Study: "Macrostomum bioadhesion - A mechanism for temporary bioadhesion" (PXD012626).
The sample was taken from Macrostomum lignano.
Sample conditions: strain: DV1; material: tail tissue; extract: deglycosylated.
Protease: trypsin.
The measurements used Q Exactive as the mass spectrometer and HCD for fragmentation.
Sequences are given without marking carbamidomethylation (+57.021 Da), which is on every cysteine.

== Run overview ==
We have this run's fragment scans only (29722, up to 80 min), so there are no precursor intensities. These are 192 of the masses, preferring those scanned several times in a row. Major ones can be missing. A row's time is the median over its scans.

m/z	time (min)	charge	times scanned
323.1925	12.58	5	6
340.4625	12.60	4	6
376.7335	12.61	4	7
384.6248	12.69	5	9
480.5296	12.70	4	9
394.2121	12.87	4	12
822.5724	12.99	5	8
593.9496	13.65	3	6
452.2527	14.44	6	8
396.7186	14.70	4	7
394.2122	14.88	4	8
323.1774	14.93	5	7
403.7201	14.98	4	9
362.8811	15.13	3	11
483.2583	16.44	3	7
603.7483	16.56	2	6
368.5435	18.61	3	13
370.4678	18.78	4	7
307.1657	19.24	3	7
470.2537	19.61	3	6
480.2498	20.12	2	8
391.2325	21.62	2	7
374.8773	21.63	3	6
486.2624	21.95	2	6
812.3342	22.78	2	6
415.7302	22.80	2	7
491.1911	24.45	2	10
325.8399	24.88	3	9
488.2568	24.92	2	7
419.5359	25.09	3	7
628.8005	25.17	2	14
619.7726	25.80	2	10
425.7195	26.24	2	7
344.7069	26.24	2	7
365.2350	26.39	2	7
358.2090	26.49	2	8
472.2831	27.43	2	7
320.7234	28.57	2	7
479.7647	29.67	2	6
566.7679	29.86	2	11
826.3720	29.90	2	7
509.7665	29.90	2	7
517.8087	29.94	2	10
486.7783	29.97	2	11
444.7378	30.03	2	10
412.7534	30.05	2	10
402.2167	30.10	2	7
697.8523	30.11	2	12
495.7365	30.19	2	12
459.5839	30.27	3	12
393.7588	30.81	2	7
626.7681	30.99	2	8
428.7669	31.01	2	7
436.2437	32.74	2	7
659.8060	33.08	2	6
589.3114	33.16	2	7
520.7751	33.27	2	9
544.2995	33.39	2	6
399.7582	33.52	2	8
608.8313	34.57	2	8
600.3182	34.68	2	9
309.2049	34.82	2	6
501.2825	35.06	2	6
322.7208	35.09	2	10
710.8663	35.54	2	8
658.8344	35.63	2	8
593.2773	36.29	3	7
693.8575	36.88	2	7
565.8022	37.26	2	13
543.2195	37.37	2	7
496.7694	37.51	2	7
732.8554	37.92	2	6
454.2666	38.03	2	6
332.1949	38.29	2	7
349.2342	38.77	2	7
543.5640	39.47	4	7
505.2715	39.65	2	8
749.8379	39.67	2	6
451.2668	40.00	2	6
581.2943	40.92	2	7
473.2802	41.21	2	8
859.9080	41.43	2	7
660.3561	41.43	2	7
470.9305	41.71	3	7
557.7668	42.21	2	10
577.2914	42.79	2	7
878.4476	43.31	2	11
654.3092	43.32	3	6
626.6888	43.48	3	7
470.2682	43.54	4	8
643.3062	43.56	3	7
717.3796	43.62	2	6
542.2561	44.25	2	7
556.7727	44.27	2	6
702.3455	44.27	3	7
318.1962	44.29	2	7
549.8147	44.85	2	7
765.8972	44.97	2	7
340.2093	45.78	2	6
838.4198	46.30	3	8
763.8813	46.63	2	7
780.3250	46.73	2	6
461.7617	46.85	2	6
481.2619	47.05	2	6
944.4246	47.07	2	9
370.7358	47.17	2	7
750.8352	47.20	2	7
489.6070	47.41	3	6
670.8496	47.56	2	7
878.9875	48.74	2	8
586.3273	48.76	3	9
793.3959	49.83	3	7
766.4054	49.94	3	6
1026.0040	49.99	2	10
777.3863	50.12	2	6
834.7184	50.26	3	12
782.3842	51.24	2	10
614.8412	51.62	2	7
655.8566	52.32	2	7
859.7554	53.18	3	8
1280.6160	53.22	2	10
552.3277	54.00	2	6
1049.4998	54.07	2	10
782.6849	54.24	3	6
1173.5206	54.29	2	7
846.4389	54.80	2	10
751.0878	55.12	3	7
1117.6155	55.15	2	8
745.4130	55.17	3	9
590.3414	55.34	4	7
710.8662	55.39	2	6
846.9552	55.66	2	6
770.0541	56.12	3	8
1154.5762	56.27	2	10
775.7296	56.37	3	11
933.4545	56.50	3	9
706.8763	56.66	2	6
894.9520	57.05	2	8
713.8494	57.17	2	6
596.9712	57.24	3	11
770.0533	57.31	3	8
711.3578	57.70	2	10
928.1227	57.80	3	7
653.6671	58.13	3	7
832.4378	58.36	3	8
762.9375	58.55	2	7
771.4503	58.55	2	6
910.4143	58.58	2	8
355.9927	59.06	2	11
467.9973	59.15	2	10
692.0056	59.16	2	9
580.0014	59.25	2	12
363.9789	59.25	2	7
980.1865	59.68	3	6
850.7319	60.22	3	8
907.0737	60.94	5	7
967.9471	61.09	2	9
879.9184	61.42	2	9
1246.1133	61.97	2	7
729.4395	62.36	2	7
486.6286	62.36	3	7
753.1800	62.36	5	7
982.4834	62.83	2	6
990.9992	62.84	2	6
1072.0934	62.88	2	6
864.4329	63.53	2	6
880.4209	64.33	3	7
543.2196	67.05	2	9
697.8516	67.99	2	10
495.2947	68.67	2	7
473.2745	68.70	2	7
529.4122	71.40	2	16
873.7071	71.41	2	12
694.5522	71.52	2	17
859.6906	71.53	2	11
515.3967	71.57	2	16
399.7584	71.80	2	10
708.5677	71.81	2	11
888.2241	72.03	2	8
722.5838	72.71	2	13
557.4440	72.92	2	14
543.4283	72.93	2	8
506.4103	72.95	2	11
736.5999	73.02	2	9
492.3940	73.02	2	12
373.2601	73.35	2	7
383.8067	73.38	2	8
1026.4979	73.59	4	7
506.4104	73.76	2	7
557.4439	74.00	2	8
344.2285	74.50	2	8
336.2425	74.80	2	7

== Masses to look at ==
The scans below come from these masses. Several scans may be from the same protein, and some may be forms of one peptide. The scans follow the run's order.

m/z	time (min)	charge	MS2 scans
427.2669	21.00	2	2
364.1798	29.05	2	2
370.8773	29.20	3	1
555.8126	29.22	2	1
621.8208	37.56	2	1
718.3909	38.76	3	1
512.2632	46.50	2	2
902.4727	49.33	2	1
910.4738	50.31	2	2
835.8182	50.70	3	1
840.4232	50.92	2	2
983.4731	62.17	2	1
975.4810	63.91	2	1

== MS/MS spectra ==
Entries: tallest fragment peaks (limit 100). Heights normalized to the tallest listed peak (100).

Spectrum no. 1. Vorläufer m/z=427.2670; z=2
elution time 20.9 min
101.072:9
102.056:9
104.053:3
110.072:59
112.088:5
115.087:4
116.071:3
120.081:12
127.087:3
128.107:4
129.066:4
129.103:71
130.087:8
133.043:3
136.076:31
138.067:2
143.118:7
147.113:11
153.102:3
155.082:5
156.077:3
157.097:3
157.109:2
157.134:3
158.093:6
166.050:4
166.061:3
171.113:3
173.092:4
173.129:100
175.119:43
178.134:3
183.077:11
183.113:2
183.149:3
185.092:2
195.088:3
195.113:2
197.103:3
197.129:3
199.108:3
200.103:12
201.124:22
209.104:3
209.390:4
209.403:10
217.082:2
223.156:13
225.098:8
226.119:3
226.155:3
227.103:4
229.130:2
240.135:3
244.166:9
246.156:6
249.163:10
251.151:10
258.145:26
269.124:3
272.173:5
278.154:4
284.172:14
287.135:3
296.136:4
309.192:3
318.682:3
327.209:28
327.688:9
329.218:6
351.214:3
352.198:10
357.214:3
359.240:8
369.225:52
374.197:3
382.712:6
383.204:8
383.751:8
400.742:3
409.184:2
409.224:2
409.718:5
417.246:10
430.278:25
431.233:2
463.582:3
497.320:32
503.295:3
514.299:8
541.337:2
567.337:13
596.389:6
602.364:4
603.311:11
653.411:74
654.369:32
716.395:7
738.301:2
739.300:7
Proposed sequence: SIGVKPPR
Confidence: 99%
Protein: vesicle-fusing ATPase (A0A1I8IKM7)
Fragment matches:
- 173.129: a2
- 653.411: y6
- 129.103: GV-CO internal
- 369.225: y3
- 175.119: y1
- 497.320: y4
- 327.209: y6 2+
- 258.145: b3
- 201.124: b2
- 352.198: y3-NH3
- 249.163: y4 2+
- 383.751: y7 2+
- 143.118: IG-CO internal
- 596.389: y5
- 158.093: y1-NH3
- 329.218: a4
- 272.173: y2
- 112.088: R-NH3 immonium
- 171.113: IG internal
- 226.155: KP internal
- 351.214: y3-H2O
- 240.135: b3-H2O
- 357.214: b4
- 157.097: GV internal
- 157.109: y1-H2O
- 183.113: b2-H2O
- 195.113: PP internal

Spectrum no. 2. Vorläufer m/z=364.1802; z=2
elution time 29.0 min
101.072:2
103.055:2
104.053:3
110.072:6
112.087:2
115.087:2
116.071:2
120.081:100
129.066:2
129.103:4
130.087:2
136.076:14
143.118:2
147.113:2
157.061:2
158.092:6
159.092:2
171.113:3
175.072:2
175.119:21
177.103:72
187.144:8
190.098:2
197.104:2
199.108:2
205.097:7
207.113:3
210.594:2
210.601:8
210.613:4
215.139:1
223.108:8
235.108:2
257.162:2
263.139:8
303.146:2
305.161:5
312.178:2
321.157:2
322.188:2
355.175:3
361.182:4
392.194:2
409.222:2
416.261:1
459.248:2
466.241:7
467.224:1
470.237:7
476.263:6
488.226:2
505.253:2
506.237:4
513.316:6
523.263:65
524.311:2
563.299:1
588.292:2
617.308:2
Proposed sequence: GFGGSFR
Confidence: 98%
Protein: vesicle-fusing ATPase (A0A1I8IKM7)
Fragment matches:
- 120.081: F immonium
- 177.103: a2
- 523.263: y5
- 175.119: y1
- 466.241: y4
- 205.097: b2
- 158.092: y1-NH3
- 305.161: y2-NH3
- 506.237: y5-NH3
- 207.113: SF-CO internal
- 355.175: prec-H2O 2+
- 112.087: R-NH3 immonium
- 322.188: y2
- 505.253: y5-H2O
- 409.222: y3
- 235.108: SF internal
- 392.194: y3-NH3

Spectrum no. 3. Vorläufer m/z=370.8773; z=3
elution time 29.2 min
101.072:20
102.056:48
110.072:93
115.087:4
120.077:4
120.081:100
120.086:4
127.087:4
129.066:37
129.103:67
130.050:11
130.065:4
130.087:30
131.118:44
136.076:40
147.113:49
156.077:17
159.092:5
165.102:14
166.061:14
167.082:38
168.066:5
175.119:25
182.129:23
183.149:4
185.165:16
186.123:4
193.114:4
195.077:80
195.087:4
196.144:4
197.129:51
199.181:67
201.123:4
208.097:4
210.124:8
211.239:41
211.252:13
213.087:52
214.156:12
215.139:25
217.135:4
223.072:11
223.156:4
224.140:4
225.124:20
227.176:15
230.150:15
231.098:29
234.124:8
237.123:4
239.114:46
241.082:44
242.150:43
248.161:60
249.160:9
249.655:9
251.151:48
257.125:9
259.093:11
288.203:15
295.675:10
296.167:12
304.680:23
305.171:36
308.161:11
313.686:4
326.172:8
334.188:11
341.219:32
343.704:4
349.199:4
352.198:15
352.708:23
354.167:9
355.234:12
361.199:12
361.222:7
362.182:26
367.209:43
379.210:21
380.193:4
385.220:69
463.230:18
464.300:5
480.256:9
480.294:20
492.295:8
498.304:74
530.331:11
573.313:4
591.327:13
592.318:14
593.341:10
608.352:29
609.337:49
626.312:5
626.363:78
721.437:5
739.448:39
Proposed sequence: EEILQIHTK
Confidence: 99%
Protein: vesicle-fusing ATPase (A0A1I8IKM7)
Fragment matches:
- 110.072: H immonium
- 626.363: y5
- 498.304: y4
- 385.220: y3
- 129.103: y1-H2O
- 248.161: y2
- 609.337: y5-NH3
- 147.113: y1
- 102.056: a1
- 241.082: b2-H2O
- 367.209: y3-H2O
- 739.448: y6
- 305.171: y5-NH3 2+
- 130.087: y1-NH3
- 608.352: y5-H2O
- 231.098: a2
- 304.680: y5-H2O 2+
- 379.210: QIH internal
- 480.294: y4-H2O
- 101.072: Q immonium
- 352.198: IHT internal
- 230.150: y2-H2O
- 355.234: ILQ internal
- 259.093: b2
- 334.188: IHT-H2O internal
- 480.256: QIHT internal
- 354.167: b3-H2O
- 249.655: y4 2+
- 492.295: LQIH internal
- 361.222: y6-H2O 2+
- 721.437: y6-H2O
- 193.114: y3 2+
- 313.686: y5 2+

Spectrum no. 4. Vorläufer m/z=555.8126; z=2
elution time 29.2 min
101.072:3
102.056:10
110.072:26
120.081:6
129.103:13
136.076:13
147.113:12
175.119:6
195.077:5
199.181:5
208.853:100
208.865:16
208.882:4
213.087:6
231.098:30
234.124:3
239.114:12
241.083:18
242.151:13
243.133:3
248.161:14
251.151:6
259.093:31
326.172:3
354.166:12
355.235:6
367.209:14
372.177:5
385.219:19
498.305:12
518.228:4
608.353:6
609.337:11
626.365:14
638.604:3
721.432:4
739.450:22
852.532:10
The same neutral mass as scan 3, in a different charge state and at about the same time. Recurring here: that scan's b2, y1, y2, y3, y4, y5 and y6.
Proposed sequence: EEILQIHTK
Confidence: 99%
Protein: vesicle-fusing ATPase (A0A1I8IKM7)
Fragment matches:
- 259.093: b2
- 231.098: a2
- 110.072: H immonium
- 739.450: y6
- 385.219: y3
- 241.083: b2-H2O
- 367.209: y3-H2O
- 248.161: y2
- 626.365: y5
- 242.151: LQ internal
- 129.103: y1-H2O
- 498.305: y4
- 239.114: HT internal
- 354.166: b3-H2O
- 147.113: y1
- 609.337: y5-NH3
- 852.532: y7
- 102.056: a1
- 355.235: ILQ internal
- 608.353: y5-H2O
- 251.151: IH internal
- 372.177: b3
- 721.432: y6-H2O
- 243.133: EI internal
- 101.072: Q immonium

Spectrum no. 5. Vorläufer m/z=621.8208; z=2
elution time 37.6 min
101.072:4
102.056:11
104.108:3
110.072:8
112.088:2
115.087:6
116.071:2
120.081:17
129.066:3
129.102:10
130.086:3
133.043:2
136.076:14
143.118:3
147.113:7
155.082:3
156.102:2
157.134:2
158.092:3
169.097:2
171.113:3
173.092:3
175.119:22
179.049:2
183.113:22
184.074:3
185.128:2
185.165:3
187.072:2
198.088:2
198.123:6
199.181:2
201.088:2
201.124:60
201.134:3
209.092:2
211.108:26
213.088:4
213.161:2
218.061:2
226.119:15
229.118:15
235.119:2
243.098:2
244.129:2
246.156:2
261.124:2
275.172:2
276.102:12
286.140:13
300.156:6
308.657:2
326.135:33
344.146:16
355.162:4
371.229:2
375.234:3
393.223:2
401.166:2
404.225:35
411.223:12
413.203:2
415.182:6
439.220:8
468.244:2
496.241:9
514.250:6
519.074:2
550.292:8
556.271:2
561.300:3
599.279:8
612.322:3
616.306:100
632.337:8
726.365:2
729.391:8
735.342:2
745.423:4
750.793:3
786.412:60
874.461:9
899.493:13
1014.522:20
Proposed sequence: EVDIGIPDTAGR
Confidence: 98%
Protein: vesicle-fusing ATPase (A0A1I8IKM7)
Fragment matches:
- 616.306: y6
- 786.412: y8
- 201.124: a2
- 404.225: y4
- 326.135: b3-H2O
- 211.108: b2-H2O
- 175.119: y1
- 1014.522: y10
- 344.146: b3
- 229.118: b2
- 899.493: y9
- 286.140: DIG internal
- 102.056: a1
- 496.241: b5-H2O
- 729.391: y7
- 599.279: y6-NH3
- 439.220: b4-H2O
- 514.250: b5
- 213.088: PD internal
- 101.072: AG-CO internal
- 155.082: TA-H2O internal
- 143.118: IG-CO internal
- 158.092: y1-NH3
- 171.113: IG internal
- 129.066: AG internal
- 173.092: TA internal
- 112.088: R-NH3 immonium
- 308.657: y6 2+

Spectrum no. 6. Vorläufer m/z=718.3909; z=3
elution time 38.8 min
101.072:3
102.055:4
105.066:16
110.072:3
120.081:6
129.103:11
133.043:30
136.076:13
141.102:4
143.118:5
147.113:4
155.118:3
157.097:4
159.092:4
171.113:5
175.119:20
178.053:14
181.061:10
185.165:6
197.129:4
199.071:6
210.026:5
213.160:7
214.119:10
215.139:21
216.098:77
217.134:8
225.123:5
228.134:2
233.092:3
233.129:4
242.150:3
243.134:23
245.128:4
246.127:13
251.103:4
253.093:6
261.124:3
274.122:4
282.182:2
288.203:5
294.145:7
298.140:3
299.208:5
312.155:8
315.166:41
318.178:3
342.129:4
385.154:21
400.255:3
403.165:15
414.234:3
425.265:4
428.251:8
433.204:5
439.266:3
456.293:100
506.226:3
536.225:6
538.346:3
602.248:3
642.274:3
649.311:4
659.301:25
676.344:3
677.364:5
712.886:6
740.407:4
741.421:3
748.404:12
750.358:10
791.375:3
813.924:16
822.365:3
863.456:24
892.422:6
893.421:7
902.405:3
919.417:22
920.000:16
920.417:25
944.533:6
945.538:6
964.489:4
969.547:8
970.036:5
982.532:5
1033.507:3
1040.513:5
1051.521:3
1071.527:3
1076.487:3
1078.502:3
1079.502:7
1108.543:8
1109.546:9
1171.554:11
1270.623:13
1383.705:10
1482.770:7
Proposed sequence: SQVIVMAATNRPNSIDPALR
Confidence: 99%
Protein: vesicle-fusing ATPase (A0A1I8IKM7)
Fragment matches:
- 456.293: y4
- 216.098: b2
- 315.166: b3
- 863.456: y16 2+
- 175.119: y1
- 813.924: y15 2+
- 920.000: y17 2+
- 748.404: y14 2+
- 428.251: b4
- 712.886: y13 2+
- 199.071: b2-NH3
- 982.532: y9
- 677.364: y12 2+
- 288.203: y2
- 274.122: MAA internal
- 439.266: y4-NH3
- 400.255: a4
- 298.140: b3-NH3
- 101.072: Q immonium
- 282.182: PAL internal

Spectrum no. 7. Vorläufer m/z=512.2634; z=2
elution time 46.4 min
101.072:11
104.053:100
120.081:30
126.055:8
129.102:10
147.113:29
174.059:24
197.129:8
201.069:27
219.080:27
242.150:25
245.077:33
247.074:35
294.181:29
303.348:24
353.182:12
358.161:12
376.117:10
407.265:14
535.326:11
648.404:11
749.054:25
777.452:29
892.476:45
Proposed sequence: MDELQLFK
Confidence: 99%
Protein: vesicle-fusing ATPase (A0A1I8IKM7)
Fragment matches:
- 104.053: M immonium
- 892.476: y7
- 247.074: b2
- 245.077: DE internal
- 120.081: F immonium
- 777.452: y6
- 147.113: y1
- 294.181: y2
- 219.080: a2
- 242.150: LQ internal
- 407.265: y3
- 358.161: DEL internal
- 101.072: Q immonium
- 648.404: y5
- 535.326: y4
- 129.102: y1-H2O
- 376.117: b3

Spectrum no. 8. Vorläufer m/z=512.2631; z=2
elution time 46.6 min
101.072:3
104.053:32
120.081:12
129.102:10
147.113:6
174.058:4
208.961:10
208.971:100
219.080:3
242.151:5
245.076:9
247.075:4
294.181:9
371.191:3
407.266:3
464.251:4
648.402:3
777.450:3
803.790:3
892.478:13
The same precursor as scan 7 and at about the same time. Shared peaks include that scan's b2, y1, y2, y3, y5, y6 and y7.
Proposed sequence: MDELQLFK
Confidence: 99%
Protein: vesicle-fusing ATPase (A0A1I8IKM7)
Fragment matches:
- 104.053: M immonium
- 892.478: y7
- 120.081: F immonium
- 129.102: y1-H2O
- 294.181: y2
- 147.113: y1
- 247.075: b2
- 777.450: y6
- 219.080: a2
- 648.402: y5
- 407.266: y3
- 371.191: ELQ internal
- 101.072: Q immonium

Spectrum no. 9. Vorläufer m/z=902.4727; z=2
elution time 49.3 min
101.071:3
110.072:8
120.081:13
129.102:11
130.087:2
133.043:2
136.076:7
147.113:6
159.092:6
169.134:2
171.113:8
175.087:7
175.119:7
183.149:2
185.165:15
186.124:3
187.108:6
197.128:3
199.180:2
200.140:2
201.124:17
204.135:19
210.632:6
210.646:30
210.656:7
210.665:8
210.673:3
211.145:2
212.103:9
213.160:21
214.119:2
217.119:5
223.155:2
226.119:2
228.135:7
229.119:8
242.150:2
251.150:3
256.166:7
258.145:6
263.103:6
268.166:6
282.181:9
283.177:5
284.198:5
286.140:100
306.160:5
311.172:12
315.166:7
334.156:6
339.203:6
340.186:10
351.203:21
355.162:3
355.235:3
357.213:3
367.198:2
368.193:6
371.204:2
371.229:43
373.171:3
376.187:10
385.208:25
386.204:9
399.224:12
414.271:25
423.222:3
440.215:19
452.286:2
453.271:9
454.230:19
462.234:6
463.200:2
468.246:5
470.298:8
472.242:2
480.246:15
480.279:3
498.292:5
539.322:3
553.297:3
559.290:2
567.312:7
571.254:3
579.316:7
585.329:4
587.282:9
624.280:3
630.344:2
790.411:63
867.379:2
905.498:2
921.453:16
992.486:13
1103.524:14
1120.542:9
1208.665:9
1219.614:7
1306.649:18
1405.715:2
Proposed sequence: LGDIVSVQAMPNVEFGK
Confidence: 99%
Protein: a variant or close relative of vesicle-fusing ATPase (A0A1I8IKM7)
Fragment matches:
- 286.140: b3
- 790.411: y7
- 371.229: a4
- 385.208: GDIV internal
- 213.160: IV internal
- 351.203: y3
- 440.215: PNVE internal
- 204.135: y2
- 1306.649: y12
- 201.124: DI-CO internal
- 921.453: y8
- 480.246: y4
- 185.165: IV-CO internal
- 1103.524: y10-NH3
- 120.081: F immonium
- 992.486: y9
- 399.224: b4
- 311.172: PNV internal
- 129.102: y1-H2O
- 376.187: VEF internal
- 386.204: SVQA internal
- 212.103: PN internal
- 1120.542: y10
- 587.282: PNVEF internal
- 470.298: a5
- 229.119: DI internal
- 171.113: b2
- 315.166: SVQ internal
- 579.316: y5
- 1219.614: y11
- 567.312: b6-H2O
- 228.135: VQ internal
- 147.113: y1
- 187.108: y2-NH3
- 462.234: y4-H2O
- 258.145: a3
- 498.292: b5
- 585.329: b6
- 101.071: Q immonium
- 186.124: y2-H2O
- 480.279: b5-H2O
- 130.087: y1-NH3
- 200.140: VQ-CO internal
- 1405.715: y13
- 214.119: NV internal

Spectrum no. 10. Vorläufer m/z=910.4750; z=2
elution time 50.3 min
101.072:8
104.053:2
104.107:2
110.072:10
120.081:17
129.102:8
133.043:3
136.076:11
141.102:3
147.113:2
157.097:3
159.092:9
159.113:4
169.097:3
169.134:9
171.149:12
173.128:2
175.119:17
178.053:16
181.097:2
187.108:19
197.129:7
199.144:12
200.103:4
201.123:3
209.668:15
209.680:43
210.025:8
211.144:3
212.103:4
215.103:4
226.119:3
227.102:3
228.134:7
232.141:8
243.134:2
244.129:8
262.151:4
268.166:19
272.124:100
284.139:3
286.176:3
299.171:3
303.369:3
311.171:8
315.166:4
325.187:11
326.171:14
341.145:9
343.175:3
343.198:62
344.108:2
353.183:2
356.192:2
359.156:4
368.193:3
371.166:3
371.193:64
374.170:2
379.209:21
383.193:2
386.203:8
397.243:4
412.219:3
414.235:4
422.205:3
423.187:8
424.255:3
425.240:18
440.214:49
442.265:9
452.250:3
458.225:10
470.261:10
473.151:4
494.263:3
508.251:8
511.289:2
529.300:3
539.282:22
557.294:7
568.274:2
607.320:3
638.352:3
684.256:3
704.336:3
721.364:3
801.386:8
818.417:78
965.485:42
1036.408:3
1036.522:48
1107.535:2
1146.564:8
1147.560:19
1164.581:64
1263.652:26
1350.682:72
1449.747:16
Proposed sequence: VGDVVSVQAFPNVEFGR
Confidence: 99%
Protein: vesicle-fusing ATPase (A0A1I8IKM7)
Fragment matches:
- 272.124: b3
- 818.417: y7
- 1350.682: y12
- 1164.581: y10
- 371.193: b4
- 343.198: a4
- 440.214: PNVE internal
- 1036.522: y9
- 965.485: y8
- 1263.652: y11
- 539.282: b6-H2O
- 379.209: y3
- 187.108: VS internal
- 268.166: VVS-H2O internal
- 1147.560: y10-NH3
- 120.081: F immonium
- 175.119: y1
- 1449.747: y13
- 199.144: VV internal
- 171.149: VV-CO internal
- 470.261: b5
- 442.265: a5
- 311.171: PNV internal
- 1146.564: y10-H2O
- 232.141: y2
- 129.102: a2
- 386.203: SVQA internal
- 508.251: y4
- 801.386: y7-NH3
- 101.072: Q immonium
- 244.129: a3
- 228.134: VQ internal
- 557.294: b6
- 212.103: PN internal
- 200.103: QA internal
- 315.166: SVQ internal
- 215.103: DV internal
- 159.113: VS-CO internal
- 414.235: VSVQ internal
- 286.176: VVS internal
- 638.352: b7-H2O
- 169.097: VS-H2O internal
- 721.364: y6
- 607.320: y5
- 452.250: b5-H2O
- 529.300: a6
- 299.171: VQA internal
- 704.336: y6-NH3
- 157.097: b2
- 353.183: b4-H2O

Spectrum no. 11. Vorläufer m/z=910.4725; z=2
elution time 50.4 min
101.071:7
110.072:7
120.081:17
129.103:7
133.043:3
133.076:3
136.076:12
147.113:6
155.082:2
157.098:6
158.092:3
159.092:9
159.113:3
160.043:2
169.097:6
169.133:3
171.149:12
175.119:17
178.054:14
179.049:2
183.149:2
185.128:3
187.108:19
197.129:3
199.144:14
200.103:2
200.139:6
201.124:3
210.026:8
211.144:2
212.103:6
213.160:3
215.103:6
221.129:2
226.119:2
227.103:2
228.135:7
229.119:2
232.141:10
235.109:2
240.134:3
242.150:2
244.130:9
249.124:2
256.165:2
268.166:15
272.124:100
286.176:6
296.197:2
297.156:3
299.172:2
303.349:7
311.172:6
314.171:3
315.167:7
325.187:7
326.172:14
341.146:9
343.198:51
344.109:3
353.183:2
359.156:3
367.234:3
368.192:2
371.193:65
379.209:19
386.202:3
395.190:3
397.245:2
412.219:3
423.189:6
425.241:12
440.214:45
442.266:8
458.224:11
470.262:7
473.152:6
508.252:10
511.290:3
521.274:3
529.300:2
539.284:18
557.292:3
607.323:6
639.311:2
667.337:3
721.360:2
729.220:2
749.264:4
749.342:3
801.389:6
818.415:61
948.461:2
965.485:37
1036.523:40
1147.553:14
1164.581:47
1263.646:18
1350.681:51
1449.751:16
Same precursor as scan 10 and at about the same time. Shared peaks include scan 10's y6, y7, y8, y9, y10, y11, y12 and y13.
Proposed sequence: VGDVVSVQAFPNVEFGR
Confidence: 99%
Protein: vesicle-fusing ATPase (A0A1I8IKM7)
Fragment matches:
- 272.124: b3
- 371.193: b4
- 818.415: y7
- 343.198: a4
- 1350.681: y12
- 1164.581: y10
- 440.214: PNVE internal
- 1036.523: y9
- 965.485: y8
- 379.209: y3
- 187.108: VS internal
- 1263.646: y11
- 539.284: b6-H2O
- 175.119: y1
- 120.081: F immonium
- 1449.751: y13
- 268.166: VVS-H2O internal
- 1147.553: y10-NH3
- 199.144: VV internal
- 171.149: VV-CO internal
- 232.141: y2
- 508.252: y4
- 244.130: a3
- 442.266: a5
- 129.103: a2
- 470.262: b5
- 315.167: SVQ internal
- 101.071: Q immonium
- 228.135: VQ internal
- 157.098: b2
- 311.172: PNV internal
- 286.176: VVS internal
- 169.097: VS-H2O internal
- 215.103: DV internal
- 801.389: y7-NH3
- 607.323: y5
- 212.103: PN internal
- 200.139: VQ-CO internal
- 159.113: VS-CO internal
- 201.124: VE-CO internal
- 386.202: SVQA internal
- 297.156: SVQ-H2O internal
- 557.292: b6
- 667.337: y12-NH3 2+
- 158.092: y1-NH3
- 314.171: DVV internal
- 353.183: b4-H2O
- 721.360: y6
- 529.300: a6
- 200.103: QA internal
- 299.172: VQA internal
- 229.119: VE internal
- 948.461: y8-NH3

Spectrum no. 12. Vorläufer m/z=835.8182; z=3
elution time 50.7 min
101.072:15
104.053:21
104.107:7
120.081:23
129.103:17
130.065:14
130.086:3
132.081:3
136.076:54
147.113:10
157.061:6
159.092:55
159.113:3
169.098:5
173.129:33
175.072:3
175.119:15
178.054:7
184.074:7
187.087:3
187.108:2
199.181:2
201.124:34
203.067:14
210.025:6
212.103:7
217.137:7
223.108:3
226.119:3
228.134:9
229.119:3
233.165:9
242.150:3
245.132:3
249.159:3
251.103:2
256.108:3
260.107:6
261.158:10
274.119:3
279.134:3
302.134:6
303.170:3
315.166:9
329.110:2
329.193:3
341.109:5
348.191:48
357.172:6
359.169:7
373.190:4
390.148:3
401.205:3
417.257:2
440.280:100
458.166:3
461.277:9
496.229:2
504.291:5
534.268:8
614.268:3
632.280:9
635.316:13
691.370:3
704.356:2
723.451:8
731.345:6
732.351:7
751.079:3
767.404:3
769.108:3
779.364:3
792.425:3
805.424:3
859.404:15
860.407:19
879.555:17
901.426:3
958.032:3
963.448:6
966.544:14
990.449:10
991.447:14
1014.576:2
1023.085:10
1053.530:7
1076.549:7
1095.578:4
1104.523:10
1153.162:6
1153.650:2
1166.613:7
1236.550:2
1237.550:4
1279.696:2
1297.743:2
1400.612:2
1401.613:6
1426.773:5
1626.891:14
Proposed sequence: TVFIIGATNRPDIIDPAILRPGR
Confidence: 90%
Protein: vesicle-fusing ATPase (A0A1I8IKM7)
Fragment matches:
- 440.280: y8 2+
- 348.191: b3
- 201.124: b2
- 173.129: a2
- 120.081: F immonium
- 879.555: y8
- 175.119: y1
- 1626.891: b15
- 966.544: y18 2+
- 1023.085: y19 2+
- 461.277: b4
- 1153.162: y21 2+
- 769.108: y21 3+
- 242.150: IGA internal
- 958.032: y18-NH3 2+
- 329.193: y3
- 1014.576: y19-NH3 2+

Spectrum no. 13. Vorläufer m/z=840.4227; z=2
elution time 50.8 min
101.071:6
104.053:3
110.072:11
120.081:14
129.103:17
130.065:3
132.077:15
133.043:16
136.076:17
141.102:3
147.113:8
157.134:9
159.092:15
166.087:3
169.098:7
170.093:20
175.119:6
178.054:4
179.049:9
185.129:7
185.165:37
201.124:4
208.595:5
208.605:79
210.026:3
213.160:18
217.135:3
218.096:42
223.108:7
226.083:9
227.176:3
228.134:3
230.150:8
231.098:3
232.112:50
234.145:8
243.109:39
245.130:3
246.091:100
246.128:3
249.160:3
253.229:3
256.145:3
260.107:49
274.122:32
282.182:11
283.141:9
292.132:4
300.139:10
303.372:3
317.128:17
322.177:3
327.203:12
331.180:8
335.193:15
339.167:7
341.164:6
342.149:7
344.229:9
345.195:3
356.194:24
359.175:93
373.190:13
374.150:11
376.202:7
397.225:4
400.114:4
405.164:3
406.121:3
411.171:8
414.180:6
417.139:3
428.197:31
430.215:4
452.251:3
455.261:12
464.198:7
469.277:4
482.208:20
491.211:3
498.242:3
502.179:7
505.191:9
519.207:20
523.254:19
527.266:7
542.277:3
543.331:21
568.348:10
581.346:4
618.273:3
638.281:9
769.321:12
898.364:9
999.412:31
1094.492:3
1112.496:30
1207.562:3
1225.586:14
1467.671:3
Proposed sequence: VINQLLTEMDGMTSK
Confidence: 99%
Protein: vesicle-fusing ATPase (A0A1I8IKM7)
Fragment matches:
- 185.165: a2
- 999.412: y9
- 1112.496: y10
- 523.254: y5
- 213.160: b2
- 129.103: y1-H2O
- 335.193: y3
- 1225.586: y11
- 327.203: b3
- 455.261: b4
- 769.321: y7
- 568.348: b5
- 898.364: y8
- 638.281: y6
- 234.145: y2
- 147.113: y1
- 101.071: Q immonium
- 1467.671: y13
- 1207.562: y11-H2O
- 1094.492: y10-H2O
- 104.053: M immonium

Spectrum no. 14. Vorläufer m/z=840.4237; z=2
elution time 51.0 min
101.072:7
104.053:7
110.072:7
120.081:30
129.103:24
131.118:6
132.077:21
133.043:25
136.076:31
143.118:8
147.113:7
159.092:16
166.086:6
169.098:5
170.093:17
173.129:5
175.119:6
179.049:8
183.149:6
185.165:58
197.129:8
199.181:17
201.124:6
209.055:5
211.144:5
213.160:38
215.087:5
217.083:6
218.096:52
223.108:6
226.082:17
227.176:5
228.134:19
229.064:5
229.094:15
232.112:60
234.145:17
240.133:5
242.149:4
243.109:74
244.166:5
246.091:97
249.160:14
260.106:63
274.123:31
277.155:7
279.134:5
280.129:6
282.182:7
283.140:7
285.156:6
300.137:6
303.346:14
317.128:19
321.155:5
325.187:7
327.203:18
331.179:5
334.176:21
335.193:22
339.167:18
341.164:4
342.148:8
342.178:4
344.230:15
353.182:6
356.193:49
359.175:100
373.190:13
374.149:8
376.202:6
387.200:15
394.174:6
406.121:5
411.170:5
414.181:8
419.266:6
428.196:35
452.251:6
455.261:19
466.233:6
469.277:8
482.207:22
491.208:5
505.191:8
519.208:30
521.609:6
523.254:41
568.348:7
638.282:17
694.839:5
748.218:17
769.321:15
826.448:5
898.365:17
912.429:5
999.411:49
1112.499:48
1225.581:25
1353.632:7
Same precursor as scan 13 and at about the same time. Shared peaks include that scan's y3, y5, y6, y7, y8, y9, y10 and y11.
Proposed sequence: VINQLLTEMDGMTSK
Confidence: 99%
Protein: vesicle-fusing ATPase (A0A1I8IKM7)
Fragment matches:
- 185.165: a2
- 999.411: y9
- 356.193: INQ internal
- 1112.499: y10
- 523.254: y5
- 213.160: b2
- 1225.581: y11
- 129.103: y1-H2O
- 335.193: y3
- 455.261: b4
- 327.203: b3
- 898.365: y8
- 234.145: y2
- 638.282: y6
- 769.321: y7
- 469.277: INQL internal
- 147.113: y1
- 568.348: b5
- 101.072: Q immonium
- 104.053: M immonium
- 1353.632: y12
- 466.233: y4
- 491.208: y9-H2O 2+

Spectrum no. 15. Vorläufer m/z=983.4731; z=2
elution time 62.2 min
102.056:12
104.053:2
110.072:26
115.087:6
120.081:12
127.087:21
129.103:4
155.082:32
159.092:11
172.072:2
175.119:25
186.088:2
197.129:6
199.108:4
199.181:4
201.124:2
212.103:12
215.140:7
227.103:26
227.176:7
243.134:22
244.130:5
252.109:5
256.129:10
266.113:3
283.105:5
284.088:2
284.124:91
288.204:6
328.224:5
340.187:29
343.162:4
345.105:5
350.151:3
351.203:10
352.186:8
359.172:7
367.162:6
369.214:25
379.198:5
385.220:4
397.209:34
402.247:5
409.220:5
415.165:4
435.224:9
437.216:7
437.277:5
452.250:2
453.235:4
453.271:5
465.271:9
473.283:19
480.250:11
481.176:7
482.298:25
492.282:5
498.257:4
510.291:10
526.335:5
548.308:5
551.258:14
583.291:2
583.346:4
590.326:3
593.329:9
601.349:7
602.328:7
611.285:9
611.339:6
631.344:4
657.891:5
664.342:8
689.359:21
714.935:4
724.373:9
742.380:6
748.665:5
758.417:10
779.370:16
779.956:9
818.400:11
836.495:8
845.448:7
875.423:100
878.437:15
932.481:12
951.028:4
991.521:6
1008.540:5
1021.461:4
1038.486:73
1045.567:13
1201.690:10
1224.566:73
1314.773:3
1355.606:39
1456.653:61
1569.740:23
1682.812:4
Proposed sequence: GPELLTMW(ox)FGESEANIR
Confidence: 99%
Protein: vesicle-fusing ATPase (A0A1I8IKM7)
Fragment matches:
- 875.423: y8
- 284.124: b3
- 1224.566: y10
- 1456.653: y12
- 1355.606: y11
- 397.209: b4
- 155.082: b2
- 340.187: PEL internal
- 227.103: PE internal
- 482.298: a5
- 175.119: y1
- 369.214: a4
- 1569.740: y13
- 243.134: EL internal
- 689.359: y6
- 127.087: a2
- 473.283: y4
- 120.081: F immonium
- 102.056: E immonium
- 159.092: W immonium
- 818.400: y7
- 256.129: a3
- 510.291: b5
- 593.329: b6-H2O
- 724.373: b7-H2O
- 602.328: y5
- 215.140: LT internal
- 227.176: LL internal
- 197.129: LT-H2O internal
- 288.204: y2
- 611.339: b6
- 742.380: b7
- 328.224: LLT internal
- 453.271: PELL internal
- 379.198: b4-H2O
- 402.247: y3
- 492.282: b5-H2O
- 199.108: PE-CO internal
- 583.346: a6
- 199.181: LL-CO internal
- 385.220: y3-NH3
- 1682.812: y14
- 266.113: b3-H2O
- 350.151: W(ox)F internal
- 104.053: M immonium
- 186.088: AN internal

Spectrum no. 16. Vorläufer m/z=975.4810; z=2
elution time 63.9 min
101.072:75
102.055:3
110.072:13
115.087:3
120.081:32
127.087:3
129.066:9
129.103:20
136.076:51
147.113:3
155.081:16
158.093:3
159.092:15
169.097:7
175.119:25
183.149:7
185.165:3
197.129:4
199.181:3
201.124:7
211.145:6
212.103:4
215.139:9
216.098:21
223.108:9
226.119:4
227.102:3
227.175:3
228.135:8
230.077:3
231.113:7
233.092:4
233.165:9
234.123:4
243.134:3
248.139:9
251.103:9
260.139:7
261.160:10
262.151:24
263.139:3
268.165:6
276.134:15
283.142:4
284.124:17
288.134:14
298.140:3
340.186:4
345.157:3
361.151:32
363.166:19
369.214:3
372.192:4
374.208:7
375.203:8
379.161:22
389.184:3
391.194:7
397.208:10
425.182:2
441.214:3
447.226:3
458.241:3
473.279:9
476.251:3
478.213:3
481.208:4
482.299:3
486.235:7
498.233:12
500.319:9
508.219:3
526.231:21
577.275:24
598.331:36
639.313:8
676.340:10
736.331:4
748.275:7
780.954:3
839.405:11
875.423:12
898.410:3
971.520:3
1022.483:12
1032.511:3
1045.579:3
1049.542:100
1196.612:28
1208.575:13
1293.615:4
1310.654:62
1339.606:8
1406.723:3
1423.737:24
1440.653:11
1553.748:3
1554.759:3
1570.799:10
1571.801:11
Against scan 15, the neutral mass is about 15.98 Da lighter. Recurring here: scan 15's b2, b3, b4, y1, y4 and y8. Shifted by that mass: scan 15's y10 to 1208.575, y11 to 1339.606, y12 to 1440.653, y13 to 1553.748.
Proposed sequence: GPELLTMWFGESEANIR
Confidence: 95%
Protein: vesicle-fusing ATPase (A0A1I8IKM7)
Fragment matches:
- 120.081: F immonium
- 175.119: y1
- 284.124: b3
- 155.081: b2
- 159.092: W immonium
- 1208.575: y10
- 1022.483: y9
- 875.423: y8
- 1440.653: y12
- 397.208: b4
- 473.279: y4
- 1339.606: y11
- 127.087: a2
- 102.055: E immonium
- 369.214: a4
- 1554.759: y13 M+1
- 1553.748: y13
- 158.093: y1-NH3
Likely also present: YSQFINFPIYVWESR (2+, m/z 974.98): b2 251.103, y2 262.151, b3 379.161, y3 391.194, b4 526.231, y4 577.275, b5 639.313, y5 676.340, y6 839.405, y8 1049.542, y9 1196.612, y10 1310.654, y11 1423.737, y12 1570.799

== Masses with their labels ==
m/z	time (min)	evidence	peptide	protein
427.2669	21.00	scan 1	SIGVKPPR	vesicle-fusing ATPase (A0A1I8IKM7)
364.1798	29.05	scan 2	GFGGSFR	vesicle-fusing ATPase (A0A1I8IKM7)
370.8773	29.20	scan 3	EEILQIHTK	vesicle-fusing ATPase (A0A1I8IKM7)
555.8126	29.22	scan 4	EEILQIHTK	vesicle-fusing ATPase (A0A1I8IKM7)
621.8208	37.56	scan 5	EVDIGIPDTAGR	vesicle-fusing ATPase (A0A1I8IKM7)
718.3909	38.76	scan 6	SQVIVMAATNRPNSIDPALR	vesicle-fusing ATPase (A0A1I8IKM7)
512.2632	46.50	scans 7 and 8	MDELQLFK	vesicle-fusing ATPase (A0A1I8IKM7)
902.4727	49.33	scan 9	LGDIVSVQAMPNVEFGK	a variant or close relative of vesicle-fusing ATPase (A0A1I8IKM7)
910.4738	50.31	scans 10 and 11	VGDVVSVQAFPNVEFGR	vesicle-fusing ATPase (A0A1I8IKM7)
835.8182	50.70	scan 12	TVFIIGATNRPDIIDPAILRPGR	vesicle-fusing ATPase (A0A1I8IKM7)
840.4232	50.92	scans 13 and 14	VINQLLTEMDGMTSK	vesicle-fusing ATPase (A0A1I8IKM7)
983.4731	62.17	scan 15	GPELLTMW(ox)FGESEANIR	vesicle-fusing ATPase (A0A1I8IKM7)
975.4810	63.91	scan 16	GPELLTMWFGESEANIR	vesicle-fusing ATPase (A0A1I8IKM7)

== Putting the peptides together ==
- Scans 1, 2, 3, 4, 5, 6, 7, 8, 9, 10, 11, 12, 13, 14, 15 and 16: 11 peptides of vesicle-fusing ATPase (A0A1I8IKM7) or of its close relatives.